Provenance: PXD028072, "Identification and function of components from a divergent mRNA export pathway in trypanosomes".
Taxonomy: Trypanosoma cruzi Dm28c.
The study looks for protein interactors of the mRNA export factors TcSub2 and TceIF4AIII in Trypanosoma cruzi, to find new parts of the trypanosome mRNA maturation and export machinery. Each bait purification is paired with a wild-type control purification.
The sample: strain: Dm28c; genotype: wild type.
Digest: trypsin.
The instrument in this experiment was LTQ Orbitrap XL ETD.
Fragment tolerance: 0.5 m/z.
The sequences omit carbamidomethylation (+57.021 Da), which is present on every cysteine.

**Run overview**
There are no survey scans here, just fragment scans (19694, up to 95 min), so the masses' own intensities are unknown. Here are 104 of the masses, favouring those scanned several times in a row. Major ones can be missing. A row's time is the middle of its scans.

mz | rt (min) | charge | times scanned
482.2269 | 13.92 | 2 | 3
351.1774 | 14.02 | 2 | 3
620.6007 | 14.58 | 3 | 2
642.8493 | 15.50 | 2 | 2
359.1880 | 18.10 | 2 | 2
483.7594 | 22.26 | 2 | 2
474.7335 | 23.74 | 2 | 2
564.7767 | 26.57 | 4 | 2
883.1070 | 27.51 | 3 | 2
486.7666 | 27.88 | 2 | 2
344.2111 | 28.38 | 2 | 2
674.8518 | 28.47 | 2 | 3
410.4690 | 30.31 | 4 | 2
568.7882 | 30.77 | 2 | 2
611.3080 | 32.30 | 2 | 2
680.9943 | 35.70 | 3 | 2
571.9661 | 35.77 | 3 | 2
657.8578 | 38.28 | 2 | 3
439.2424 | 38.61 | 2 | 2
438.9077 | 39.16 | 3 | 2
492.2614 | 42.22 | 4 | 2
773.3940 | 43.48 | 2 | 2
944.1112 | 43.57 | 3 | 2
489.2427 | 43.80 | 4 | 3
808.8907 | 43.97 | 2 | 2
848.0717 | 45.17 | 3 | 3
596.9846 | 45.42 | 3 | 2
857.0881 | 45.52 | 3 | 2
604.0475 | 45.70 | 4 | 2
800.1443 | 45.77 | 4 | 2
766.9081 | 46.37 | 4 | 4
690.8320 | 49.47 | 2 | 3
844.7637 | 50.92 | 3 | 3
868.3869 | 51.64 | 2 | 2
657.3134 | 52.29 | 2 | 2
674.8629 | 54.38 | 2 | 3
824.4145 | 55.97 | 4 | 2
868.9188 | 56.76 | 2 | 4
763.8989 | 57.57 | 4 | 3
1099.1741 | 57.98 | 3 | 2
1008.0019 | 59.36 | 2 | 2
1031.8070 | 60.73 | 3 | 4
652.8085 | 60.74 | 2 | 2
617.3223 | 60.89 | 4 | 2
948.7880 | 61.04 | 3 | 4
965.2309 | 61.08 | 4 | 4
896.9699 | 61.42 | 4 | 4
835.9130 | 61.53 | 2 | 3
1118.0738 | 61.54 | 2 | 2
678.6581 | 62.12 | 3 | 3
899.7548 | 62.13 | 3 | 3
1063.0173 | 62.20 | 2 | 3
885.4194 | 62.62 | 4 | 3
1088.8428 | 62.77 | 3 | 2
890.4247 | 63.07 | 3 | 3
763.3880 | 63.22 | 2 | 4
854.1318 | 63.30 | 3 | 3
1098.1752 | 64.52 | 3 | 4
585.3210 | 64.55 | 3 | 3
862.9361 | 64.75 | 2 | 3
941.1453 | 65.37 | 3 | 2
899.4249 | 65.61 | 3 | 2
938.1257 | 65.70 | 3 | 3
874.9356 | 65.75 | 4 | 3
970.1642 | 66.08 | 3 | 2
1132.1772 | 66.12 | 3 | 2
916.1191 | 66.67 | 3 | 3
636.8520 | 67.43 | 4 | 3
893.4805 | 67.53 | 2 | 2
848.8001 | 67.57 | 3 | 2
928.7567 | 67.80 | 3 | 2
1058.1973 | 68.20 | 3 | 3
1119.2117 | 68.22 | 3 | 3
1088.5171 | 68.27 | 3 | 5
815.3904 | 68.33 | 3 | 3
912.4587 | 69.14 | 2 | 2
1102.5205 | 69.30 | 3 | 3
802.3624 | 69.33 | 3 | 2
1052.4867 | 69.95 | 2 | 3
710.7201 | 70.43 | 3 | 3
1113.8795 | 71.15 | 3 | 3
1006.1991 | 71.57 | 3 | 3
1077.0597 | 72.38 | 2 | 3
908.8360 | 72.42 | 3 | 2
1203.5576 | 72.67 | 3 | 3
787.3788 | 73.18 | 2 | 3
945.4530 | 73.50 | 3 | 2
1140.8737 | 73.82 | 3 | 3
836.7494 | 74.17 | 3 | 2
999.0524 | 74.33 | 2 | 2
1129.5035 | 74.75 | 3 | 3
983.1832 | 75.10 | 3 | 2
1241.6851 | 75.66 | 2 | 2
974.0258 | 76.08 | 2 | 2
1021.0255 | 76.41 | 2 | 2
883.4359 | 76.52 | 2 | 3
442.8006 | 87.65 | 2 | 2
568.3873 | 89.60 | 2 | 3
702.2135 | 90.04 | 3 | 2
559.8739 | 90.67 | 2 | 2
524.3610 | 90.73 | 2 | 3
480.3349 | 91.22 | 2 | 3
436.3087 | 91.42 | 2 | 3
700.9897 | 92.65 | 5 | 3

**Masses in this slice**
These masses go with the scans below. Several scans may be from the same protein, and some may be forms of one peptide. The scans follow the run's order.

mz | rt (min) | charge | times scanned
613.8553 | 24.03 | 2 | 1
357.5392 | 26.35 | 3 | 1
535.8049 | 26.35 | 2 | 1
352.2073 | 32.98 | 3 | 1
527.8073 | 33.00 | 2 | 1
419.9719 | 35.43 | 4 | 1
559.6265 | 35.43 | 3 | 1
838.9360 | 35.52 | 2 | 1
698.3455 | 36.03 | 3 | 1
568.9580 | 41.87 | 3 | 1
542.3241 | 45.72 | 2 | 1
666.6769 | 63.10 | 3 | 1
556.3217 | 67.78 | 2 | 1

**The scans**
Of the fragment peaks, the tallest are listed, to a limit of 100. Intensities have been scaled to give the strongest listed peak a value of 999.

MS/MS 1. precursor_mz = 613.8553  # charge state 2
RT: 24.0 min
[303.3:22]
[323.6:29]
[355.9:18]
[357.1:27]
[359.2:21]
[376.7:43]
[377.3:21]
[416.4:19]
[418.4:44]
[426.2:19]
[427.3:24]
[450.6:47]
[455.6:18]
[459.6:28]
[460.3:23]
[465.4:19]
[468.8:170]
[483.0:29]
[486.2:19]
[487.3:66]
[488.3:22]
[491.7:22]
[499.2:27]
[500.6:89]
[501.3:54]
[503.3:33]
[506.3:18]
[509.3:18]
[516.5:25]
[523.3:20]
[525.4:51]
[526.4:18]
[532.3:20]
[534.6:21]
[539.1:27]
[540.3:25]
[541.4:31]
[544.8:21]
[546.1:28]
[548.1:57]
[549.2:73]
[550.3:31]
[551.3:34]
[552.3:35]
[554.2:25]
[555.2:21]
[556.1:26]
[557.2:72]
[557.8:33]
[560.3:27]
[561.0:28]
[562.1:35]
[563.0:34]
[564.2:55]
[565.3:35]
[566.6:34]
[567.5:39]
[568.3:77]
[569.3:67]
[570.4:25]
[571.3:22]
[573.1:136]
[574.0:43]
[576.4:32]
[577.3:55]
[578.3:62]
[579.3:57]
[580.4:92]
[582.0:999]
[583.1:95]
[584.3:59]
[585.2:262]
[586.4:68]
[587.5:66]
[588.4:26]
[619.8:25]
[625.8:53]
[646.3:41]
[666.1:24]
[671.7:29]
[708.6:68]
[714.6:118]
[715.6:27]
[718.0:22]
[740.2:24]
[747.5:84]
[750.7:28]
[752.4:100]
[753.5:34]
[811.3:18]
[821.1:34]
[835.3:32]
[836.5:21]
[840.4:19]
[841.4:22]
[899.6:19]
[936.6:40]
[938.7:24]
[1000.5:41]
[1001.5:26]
Peptide candidates:
1. ILTM(ox)HQAIKR (fairly high)
Source protein: Short-chain dehydrogenase (TCDM_14510, V5B6S6)
Assigned peaks: 303.3 = y2, 487.3 = y4, 488.3 = y4 13C, 500.6 = y8++, 752.4 = y6, 753.5 = y6 13C, 1000.5 = y8, 1001.5 = y8 13C

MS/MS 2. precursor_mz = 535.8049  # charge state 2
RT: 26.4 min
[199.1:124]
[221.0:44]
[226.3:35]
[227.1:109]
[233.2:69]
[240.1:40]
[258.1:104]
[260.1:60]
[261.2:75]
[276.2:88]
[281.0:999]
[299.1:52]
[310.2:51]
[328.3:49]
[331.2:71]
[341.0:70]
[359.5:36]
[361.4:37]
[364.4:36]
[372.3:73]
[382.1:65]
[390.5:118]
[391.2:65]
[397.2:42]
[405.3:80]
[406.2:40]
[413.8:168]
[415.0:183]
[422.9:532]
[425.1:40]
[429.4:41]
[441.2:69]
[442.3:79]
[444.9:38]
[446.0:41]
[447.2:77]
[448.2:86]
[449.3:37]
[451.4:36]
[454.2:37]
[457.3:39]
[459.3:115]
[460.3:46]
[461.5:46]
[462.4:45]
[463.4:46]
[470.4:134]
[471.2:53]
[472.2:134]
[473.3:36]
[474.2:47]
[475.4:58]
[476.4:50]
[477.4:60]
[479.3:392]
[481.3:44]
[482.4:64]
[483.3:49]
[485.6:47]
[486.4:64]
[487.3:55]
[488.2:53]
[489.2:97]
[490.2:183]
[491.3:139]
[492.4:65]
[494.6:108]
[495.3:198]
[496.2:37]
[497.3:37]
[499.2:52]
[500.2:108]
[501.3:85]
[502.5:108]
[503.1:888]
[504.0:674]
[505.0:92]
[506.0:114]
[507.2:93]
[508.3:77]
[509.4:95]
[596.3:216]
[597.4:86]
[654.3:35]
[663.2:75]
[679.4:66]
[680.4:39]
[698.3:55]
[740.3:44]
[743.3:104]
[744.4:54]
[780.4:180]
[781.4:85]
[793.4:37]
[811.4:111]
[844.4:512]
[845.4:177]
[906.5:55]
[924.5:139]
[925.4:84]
Compared with scan 1, this peptide measures about 156.10 Da lighter. Moved by the same mass, divided by the ion's charge: scan 1's y4 to 331.2 (y3 here), y6 to 596.3 (y5 here), y8 to 844.4 (y7 here), y8++ to 422.9 (y7++ here).
Peptide candidates:
1. ILTM(ox)HQAIK (high)
Source protein: Short-chain dehydrogenase (TCDM_14510, V5B6S6)
Assigned peaks: 199.1 = a2, 227.1 = b2, 260.1 = y2, 310.2 = b3-H2O, 328.3 = b3, 331.2 = y3, 422.9 = y7++, 442.3 = y4-NH3, 459.3 = y4, 460.3 = y4 13C, 479.3 = y8++, 596.3 = y5, 597.4 = y5 13C, 740.3 = b6, 743.3 = y6, 744.4 = y6 13C, 793.4 = b7-H2O, 811.4 = b7, 844.4 = y7, 845.4 = y7 13C, 906.5 = b8-H2O, 924.5 = b8, 925.4 = b8 13C

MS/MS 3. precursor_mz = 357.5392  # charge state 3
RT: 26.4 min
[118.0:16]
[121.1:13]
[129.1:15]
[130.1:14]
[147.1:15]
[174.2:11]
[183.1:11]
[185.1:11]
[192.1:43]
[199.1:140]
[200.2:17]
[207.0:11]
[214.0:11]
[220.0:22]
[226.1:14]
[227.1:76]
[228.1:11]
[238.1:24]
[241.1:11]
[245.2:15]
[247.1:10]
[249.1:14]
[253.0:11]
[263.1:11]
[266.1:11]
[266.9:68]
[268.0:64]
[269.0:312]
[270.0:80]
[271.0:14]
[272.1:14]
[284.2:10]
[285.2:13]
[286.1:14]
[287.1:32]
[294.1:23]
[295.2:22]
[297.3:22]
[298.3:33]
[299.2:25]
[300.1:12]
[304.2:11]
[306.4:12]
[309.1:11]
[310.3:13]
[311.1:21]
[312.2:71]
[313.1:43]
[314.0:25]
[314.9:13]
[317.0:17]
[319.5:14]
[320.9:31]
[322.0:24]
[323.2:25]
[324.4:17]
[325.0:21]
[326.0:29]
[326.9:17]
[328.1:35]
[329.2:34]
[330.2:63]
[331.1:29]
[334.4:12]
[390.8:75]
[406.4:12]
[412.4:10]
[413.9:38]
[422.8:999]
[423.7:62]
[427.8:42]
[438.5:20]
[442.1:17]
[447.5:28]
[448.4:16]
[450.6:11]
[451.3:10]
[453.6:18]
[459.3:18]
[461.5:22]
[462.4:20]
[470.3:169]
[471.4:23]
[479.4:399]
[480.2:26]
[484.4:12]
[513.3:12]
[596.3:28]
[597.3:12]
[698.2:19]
Same neutral mass as scan 2, at another charge and at about the same time. Shared peaks include that scan's b2, b3, y5, y7++ and y8++.
Peptide candidates:
1. ILTM(ox)HQAIK (high)
Source protein: Short-chain dehydrogenase (TCDM_14510, V5B6S6)
Assigned peaks: 199.1 = a2, 227.1 = b2, 328.1 = b3, 422.8 = y7++, 470.3 = y8-H2O++, 479.4 = y8++, 596.3 = y5, 597.3 = y5 13C

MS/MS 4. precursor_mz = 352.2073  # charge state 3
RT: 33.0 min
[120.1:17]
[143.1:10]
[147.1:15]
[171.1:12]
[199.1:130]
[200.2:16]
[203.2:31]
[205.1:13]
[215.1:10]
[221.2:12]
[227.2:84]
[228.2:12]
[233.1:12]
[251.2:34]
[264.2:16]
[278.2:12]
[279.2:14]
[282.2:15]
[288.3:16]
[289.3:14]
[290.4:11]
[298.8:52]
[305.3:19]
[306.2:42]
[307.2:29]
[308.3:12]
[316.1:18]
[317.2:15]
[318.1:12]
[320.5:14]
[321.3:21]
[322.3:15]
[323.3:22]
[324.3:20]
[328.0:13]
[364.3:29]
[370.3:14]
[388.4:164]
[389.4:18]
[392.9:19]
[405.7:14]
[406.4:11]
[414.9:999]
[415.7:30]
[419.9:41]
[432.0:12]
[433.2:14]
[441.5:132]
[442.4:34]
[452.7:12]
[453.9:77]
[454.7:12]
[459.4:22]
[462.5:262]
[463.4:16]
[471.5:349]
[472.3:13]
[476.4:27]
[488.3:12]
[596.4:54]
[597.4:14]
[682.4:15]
Against scan 2, this peptide measures about 16.00 Da lighter. Recurring here: that scan's b2. Shifted by that mass, divided by the ion's charge: scan 2's y7++ to 414.9, y8++ to 471.5.
Peptide candidates:
1. ILTMHQAIK (high)
Source protein: Short-chain dehydrogenase (TCDM_14510, V5B6S6)
Assigned peaks: 199.1 = a2, 227.2 = b2, 364.3 = y6++, 414.9 = y7++, 462.5 = y8-H2O++, 471.5 = y8++

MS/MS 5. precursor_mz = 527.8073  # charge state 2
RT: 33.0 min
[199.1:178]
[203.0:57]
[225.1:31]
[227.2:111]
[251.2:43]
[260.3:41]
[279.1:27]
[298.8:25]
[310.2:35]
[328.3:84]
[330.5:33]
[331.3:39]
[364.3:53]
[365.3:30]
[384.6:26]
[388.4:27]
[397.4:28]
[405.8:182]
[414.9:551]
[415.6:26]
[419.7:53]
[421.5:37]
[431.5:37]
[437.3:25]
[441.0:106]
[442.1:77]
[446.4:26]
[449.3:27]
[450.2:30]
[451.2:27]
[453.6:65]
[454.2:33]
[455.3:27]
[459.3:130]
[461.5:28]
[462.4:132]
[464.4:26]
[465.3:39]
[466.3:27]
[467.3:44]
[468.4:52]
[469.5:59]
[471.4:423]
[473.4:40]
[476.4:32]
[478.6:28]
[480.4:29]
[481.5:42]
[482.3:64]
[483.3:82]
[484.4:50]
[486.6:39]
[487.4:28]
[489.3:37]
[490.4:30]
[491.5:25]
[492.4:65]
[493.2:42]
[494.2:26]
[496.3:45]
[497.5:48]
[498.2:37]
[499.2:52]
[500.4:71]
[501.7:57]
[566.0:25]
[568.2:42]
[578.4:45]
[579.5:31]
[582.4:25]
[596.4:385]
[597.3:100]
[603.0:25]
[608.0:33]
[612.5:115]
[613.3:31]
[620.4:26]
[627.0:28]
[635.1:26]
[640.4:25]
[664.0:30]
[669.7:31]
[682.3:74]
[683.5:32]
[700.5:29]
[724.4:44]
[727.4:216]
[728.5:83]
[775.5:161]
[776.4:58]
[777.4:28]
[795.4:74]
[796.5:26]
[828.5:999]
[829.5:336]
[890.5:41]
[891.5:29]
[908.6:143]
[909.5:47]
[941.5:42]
The same neutral mass as scan 4, at another charge and at about the same time. The peaks in common include that scan's b2, y7++ and y8++.
Peptide candidates:
1. ILTMHQAIK (high)
Source protein: Short-chain dehydrogenase (TCDM_14510, V5B6S6)
Assigned peaks: 199.1 = a2, 227.2 = b2, 260.3 = y2, 328.3 = b3, 331.3 = y3, 405.8 = y7-H2O++, 414.9 = y7++, 459.3 = y4 or b4, 462.4 = y8-H2O++, 471.4 = y8++, 596.4 = y5, 597.3 = y5 13C, 724.4 = b6, 727.4 = y6, 728.5 = y6 13C, 795.4 = b7, 796.5 = b7 13C, 828.5 = y7, 829.5 = y7 13C, 908.6 = b8, 909.5 = b8 13C, 941.5 = y8

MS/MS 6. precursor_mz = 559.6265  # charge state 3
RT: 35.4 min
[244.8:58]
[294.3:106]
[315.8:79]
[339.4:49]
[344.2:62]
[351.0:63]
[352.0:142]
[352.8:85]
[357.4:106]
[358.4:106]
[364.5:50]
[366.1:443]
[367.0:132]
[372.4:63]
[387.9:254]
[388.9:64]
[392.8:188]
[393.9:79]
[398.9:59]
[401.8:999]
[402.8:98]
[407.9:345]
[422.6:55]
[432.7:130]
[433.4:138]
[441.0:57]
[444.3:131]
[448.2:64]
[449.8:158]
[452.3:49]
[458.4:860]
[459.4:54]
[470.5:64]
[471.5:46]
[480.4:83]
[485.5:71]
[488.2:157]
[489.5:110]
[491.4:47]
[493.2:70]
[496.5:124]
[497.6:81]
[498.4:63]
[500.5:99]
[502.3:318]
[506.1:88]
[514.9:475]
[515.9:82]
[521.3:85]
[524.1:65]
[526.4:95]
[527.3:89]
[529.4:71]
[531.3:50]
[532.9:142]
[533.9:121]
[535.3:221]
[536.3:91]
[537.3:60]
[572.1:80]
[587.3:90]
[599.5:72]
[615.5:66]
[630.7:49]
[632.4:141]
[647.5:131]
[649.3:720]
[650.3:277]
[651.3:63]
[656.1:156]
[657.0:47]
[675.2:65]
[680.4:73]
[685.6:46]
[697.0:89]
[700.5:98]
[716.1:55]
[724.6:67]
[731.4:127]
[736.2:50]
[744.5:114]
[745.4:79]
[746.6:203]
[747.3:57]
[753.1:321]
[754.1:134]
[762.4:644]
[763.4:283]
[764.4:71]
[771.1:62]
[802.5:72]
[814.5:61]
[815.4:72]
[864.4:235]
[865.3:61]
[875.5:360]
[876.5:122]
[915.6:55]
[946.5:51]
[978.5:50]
Peptide candidates:
1. TAGHINHALLNSCLR (high)
Source protein: Short-chain dehydrogenase (TCDM_14510, V5B6S6)
Assigned peaks: 357.4 = b7-H2O++, 366.1 = b7++, 392.8 = b8-H2O++, 401.8 = b8++, 448.2 = y3, 458.4 = b9++, 480.4 = b5, 502.3 = y13+++, 514.9 = b10++, 535.3 = y4, 536.3 = y4 13C, 599.5 = y10++, 649.3 = y5, 650.3 = y5 13C, 656.1 = y11++, 731.4 = b7, 753.1 = y13++, 762.4 = y6, 763.4 = y6 13C, 802.5 = b8, 875.5 = y7, 876.5 = y7 13C, 915.6 = b9, 946.5 = y8

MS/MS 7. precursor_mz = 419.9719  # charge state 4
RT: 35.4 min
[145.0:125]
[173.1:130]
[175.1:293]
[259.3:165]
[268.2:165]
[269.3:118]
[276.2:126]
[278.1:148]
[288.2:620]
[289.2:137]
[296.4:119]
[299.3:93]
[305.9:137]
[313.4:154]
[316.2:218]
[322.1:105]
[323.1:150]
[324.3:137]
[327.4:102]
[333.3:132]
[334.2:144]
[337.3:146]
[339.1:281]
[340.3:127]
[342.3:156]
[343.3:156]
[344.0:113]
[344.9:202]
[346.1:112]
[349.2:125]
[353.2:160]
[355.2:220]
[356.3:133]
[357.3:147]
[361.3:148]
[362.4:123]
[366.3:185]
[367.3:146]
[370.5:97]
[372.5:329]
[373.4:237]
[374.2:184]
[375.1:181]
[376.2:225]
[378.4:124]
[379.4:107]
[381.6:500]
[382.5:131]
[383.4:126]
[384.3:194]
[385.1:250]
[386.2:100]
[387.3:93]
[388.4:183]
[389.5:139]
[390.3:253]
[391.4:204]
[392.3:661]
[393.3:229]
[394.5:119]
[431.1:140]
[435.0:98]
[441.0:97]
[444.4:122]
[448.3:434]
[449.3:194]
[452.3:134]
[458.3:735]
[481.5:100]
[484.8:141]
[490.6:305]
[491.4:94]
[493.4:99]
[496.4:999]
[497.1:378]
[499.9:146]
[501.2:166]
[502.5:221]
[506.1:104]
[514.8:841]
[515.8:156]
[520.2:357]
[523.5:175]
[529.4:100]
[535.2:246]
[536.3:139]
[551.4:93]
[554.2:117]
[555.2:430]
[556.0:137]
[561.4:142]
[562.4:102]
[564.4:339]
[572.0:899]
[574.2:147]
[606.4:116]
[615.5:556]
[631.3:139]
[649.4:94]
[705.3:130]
The same neutral mass as scan 6, at another charge and at about the same time. Recurring here: that scan's b7++, b9++, b10++, y3, y4 and y5.
Peptide candidates:
1. TAGHINHALLNSCLR (high)
Source protein: Short-chain dehydrogenase (TCDM_14510, V5B6S6)
Assigned peaks: 173.1 = b2, 175.1 = y1, 288.2 = y2, 366.3 = b7++, 381.6 = b11+++ or y6++, 448.3 = y3, 458.3 = b9++, 514.8 = b10++, 535.2 = y4, 572.0 = b11++, 615.5 = b12++, 649.4 = y5

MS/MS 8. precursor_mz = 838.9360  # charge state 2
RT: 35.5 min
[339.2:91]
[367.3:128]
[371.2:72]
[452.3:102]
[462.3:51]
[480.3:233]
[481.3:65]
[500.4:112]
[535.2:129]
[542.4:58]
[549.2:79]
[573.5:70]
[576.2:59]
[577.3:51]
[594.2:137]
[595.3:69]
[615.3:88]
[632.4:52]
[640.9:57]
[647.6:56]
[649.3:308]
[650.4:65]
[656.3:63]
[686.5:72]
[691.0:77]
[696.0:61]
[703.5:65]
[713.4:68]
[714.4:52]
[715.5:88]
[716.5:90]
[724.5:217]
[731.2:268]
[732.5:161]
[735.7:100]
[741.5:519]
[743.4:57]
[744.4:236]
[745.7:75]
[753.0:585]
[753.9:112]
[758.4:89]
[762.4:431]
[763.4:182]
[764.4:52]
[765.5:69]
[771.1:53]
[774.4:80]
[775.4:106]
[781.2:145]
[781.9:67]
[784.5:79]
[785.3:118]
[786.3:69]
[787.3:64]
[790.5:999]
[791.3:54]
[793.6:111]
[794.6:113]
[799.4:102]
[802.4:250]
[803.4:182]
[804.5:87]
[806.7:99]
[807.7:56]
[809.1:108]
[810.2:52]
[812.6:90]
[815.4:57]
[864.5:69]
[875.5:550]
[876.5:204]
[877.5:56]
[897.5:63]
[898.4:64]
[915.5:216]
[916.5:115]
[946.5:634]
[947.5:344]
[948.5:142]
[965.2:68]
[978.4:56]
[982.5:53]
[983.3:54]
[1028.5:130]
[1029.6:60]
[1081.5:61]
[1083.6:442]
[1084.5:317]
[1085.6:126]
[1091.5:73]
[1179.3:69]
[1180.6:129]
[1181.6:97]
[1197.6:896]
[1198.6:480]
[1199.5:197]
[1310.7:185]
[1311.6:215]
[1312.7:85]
Same neutral mass as scan 6, in a different charge state and at about the same time. Recurring here: scan 6's b8, b9, y4, y5, y6, y7, y8 and y13++.
Peptide candidates:
1. TAGHINHALLNSCLR (high)
Source protein: Short-chain dehydrogenase (TCDM_14510, V5B6S6)
Assigned peaks: 339.2 = a4, 367.3 = b4, 452.3 = a5, 462.3 = b5-H2O, 480.3 = b5, 481.3 = b5 13C, 535.2 = y4, 542.4 = y9++, 576.2 = b6-H2O, 594.2 = b6, 595.3 = b6 13C, 615.3 = b12++, 649.3 = y5, 650.4 = y5 13C, 724.5 = y12++, 731.2 = b7, 753.0 = y13++, 762.4 = y6, 763.4 = y6 13C, 774.4 = a8, 785.3 = b8-NH3, 786.3 = b8-NH3 13C, 802.4 = b8, 875.5 = y7, 876.5 = y7 13C, 897.5 = b9-H2O, 898.4 = b9-NH3, 915.5 = b9, 916.5 = b9 13C, 946.5 = y8, 947.5 = y8 13C, 1028.5 = b10, 1029.6 = b10 13C, 1083.6 = y9, 1084.5 = y9 13C, 1180.6 = y10-NH3, 1181.6 = y10-NH3 13C, 1197.6 = y10, 1198.6 = y10 13C, 1310.7 = y11

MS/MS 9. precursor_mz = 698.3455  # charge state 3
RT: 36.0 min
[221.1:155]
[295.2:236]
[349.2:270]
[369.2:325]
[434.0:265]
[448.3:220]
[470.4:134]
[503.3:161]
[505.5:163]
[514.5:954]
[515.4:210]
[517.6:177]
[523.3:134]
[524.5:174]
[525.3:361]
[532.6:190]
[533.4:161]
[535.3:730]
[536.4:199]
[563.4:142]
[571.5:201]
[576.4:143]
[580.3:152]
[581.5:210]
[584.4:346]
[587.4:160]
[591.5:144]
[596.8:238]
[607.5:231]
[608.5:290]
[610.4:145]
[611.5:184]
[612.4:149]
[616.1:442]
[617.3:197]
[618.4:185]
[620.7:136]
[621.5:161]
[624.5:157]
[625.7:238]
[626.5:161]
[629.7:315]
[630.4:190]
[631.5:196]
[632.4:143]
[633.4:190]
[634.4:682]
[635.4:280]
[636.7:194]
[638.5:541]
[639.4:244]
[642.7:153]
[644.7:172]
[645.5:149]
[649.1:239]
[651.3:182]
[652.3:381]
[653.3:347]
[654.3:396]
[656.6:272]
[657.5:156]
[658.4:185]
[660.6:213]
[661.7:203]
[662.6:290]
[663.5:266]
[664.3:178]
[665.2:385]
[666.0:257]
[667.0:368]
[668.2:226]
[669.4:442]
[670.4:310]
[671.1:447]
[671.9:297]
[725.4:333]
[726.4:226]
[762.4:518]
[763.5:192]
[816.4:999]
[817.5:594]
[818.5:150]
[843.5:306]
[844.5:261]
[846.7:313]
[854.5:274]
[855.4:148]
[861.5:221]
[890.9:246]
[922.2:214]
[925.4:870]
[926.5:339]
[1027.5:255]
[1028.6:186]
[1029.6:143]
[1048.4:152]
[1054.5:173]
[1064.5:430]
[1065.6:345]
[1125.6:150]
Peptide candidates: unidentified

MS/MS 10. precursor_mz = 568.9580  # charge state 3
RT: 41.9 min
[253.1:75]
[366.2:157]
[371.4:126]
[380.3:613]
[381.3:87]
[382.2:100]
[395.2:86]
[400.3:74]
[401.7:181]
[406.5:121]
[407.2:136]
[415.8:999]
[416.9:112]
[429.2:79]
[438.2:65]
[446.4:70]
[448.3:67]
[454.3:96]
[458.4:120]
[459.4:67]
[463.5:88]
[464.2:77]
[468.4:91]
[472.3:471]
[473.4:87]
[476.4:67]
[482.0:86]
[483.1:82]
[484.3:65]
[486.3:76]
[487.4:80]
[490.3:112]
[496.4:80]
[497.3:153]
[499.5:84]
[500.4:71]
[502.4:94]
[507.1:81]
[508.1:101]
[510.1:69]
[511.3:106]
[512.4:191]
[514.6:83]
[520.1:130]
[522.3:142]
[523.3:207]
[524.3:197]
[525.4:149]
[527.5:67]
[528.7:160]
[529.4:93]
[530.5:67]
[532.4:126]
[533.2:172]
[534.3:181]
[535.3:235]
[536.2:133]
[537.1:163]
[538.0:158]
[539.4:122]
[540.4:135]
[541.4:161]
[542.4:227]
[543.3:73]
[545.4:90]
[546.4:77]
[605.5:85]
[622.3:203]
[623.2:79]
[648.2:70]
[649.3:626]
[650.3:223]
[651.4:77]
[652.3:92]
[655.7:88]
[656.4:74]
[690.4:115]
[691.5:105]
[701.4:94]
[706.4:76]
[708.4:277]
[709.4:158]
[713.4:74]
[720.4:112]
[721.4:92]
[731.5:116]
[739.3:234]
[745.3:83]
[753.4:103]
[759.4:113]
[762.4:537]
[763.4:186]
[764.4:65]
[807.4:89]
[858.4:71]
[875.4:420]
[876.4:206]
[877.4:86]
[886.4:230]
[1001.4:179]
Relative to scan 7, this peptide measures about 27.99 Da heavier. Recurring here: scan 7's y3, y4 and y5. Shifted by that mass, divided by the ion's charge: scan 7's b7++ to 380.3, b9++ to 472.3.
Peptide candidates:
1. (fo)-TAGHINHALLNSCLR (low)
2. T(fo)AGHINHALLNSCLR (very low)
Source protein: Short-chain dehydrogenase (TCDM_14510, V5B6S6)
Assigned peaks (first sequence): 380.3 = b7++, 395.2 = b4, 415.8 = b8++, 429.2 = y7-H2O++, 438.2 = y7++, 448.3 = y3, 472.3 = b9++, 508.1 = b5, 535.3 = y4, 542.4 = y9++, 622.3 = b6, 623.2 = b6 13C, 649.3 = y5, 650.3 = y5 13C, 745.3 = y6-NH3, 759.4 = b7, 762.4 = y6, 763.4 = y6 13C, 858.4 = y7-NH3, 875.4 = y7, 876.4 = y7 13C

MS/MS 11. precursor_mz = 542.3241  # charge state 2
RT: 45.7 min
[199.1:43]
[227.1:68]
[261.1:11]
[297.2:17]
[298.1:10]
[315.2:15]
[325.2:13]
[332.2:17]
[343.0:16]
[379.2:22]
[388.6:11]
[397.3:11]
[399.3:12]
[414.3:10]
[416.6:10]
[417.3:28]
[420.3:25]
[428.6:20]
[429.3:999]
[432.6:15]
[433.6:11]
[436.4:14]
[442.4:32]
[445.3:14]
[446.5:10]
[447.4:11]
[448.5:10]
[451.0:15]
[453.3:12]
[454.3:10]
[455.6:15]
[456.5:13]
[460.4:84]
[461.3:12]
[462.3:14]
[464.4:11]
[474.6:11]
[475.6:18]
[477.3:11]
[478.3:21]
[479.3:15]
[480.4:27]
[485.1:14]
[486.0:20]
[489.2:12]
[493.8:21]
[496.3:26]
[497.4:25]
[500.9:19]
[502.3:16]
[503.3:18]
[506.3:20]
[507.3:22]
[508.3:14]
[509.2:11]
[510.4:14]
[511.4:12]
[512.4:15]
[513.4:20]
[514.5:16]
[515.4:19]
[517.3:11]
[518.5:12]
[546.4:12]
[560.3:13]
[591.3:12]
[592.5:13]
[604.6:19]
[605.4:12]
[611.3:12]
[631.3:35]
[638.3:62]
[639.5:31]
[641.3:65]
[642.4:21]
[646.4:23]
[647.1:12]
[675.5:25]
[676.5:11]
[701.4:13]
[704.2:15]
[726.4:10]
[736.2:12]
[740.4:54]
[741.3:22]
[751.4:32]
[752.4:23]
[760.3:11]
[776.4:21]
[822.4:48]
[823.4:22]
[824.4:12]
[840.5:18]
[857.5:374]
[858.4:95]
Peptide candidates:
1. ILPESLVANK (high)
Source protein: Short-chain dehydrogenase (TCDM_14510, V5B6S6)
Assigned peaks: 199.1 = a2, 227.1 = b2, 429.3 = y8++, 631.3 = y6, 752.4 = b7, 823.4 = b8, 824.4 = b8 13C, 857.5 = y8, 858.4 = y8 13C

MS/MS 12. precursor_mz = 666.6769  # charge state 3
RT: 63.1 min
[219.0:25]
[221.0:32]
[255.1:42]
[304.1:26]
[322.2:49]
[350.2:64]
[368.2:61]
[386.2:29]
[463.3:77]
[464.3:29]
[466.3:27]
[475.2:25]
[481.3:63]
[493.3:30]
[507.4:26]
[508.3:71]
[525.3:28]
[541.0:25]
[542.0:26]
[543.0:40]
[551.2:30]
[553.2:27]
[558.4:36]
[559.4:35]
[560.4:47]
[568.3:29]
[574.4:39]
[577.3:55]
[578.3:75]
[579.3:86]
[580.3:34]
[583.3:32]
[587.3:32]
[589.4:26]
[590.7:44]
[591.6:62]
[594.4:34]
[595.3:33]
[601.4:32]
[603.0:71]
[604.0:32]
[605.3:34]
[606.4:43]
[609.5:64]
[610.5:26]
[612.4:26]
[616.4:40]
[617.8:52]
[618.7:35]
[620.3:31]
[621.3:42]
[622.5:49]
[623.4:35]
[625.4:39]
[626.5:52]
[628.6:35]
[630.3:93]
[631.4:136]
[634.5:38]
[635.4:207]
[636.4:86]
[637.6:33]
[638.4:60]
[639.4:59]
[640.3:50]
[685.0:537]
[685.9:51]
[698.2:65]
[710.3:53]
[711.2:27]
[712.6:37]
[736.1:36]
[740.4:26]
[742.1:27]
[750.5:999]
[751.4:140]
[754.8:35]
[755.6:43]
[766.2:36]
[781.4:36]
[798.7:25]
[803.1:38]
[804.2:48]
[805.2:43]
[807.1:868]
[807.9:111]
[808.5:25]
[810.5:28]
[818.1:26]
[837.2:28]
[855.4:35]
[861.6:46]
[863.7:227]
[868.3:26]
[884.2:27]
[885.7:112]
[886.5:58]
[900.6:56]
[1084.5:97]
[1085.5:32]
Peptide candidates:
1. (ac)-ETLLMVNAAAMAHQTLNK (medium)
Source protein: Short-chain dehydrogenase (TCDM_14510, V5B6S6), if the peptide is right
Assigned peaks: 386.2 = b3, 630.3 = b5, 635.4 = y12++, 685.0 = y13++, 740.4 = y6, 750.5 = y14++, 807.1 = y15++, 863.7 = y16++, 1084.5 = y10, 1085.5 = y10 13C

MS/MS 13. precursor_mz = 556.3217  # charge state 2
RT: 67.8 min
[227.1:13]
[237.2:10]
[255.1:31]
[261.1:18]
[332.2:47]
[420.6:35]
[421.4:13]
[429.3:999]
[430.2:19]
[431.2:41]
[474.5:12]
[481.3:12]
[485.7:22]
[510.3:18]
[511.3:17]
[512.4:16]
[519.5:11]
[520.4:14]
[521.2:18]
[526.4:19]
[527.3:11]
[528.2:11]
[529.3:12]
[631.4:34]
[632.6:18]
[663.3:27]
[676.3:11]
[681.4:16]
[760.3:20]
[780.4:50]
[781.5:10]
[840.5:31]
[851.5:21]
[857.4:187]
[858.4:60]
Compared with scan 11, this peptide measures about 28.00 Da heavier. Recurring here: that scan's y6, y8 and y8++. Moved by the same mass: that scan's b2 to 255.1, b7 to 780.4, b8 to 851.5.
Peptide candidates:
1. (fo)-ILPESLVANK (fairly high)
Source protein: Short-chain dehydrogenase (TCDM_14510, V5B6S6)
Assigned peaks: 255.1 = b2, 332.2 = y3, 429.3 = y8++, 431.2 = y4, 485.7 = y9++, 631.4 = y6, 663.3 = b6-H2O, 760.3 = y7, 780.4 = b7, 781.5 = b7 13C, 840.5 = y8-NH3, 851.5 = b8, 857.4 = y8, 858.4 = y8 13C

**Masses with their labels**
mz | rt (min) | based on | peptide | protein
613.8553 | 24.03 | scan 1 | ILTM(ox)HQAIKR | Short-chain dehydrogenase (V5B6S6)
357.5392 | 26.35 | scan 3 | ILTM(ox)HQAIK | Short-chain dehydrogenase (V5B6S6)
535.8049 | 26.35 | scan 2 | ILTM(ox)HQAIK | Short-chain dehydrogenase (V5B6S6)
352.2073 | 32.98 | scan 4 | ILTMHQAIK | Short-chain dehydrogenase (V5B6S6)
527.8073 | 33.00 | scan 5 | ILTMHQAIK | Short-chain dehydrogenase (V5B6S6)
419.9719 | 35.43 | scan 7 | TAGHINHALLNSCLR | Short-chain dehydrogenase (V5B6S6)
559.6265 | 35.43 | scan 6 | TAGHINHALLNSCLR | Short-chain dehydrogenase (V5B6S6)
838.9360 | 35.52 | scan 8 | TAGHINHALLNSCLR | Short-chain dehydrogenase (V5B6S6)
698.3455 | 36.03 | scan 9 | no label | -
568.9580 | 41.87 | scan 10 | (fo)-TAGHINHALLNSCLR (site uncertain) | Short-chain dehydrogenase (V5B6S6)
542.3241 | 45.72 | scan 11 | ILPESLVANK | Short-chain dehydrogenase (V5B6S6)
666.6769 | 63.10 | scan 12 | (ac)-ETLLMVNAAAMAHQTLNK (uncertain) | Short-chain dehydrogenase (V5B6S6), if the peptide is right
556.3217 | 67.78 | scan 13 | (fo)-ILPESLVANK | Short-chain dehydrogenase (V5B6S6)

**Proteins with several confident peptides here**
- Scans 1, 2, 3, 4, 5, 6, 7, 8, 10, 11 and 13: 4 peptides of Short-chain dehydrogenase (TCDM_14510, V5B6S6). These scans cover residues 268-302 of its 310 residues. Scan 12 may belong here too.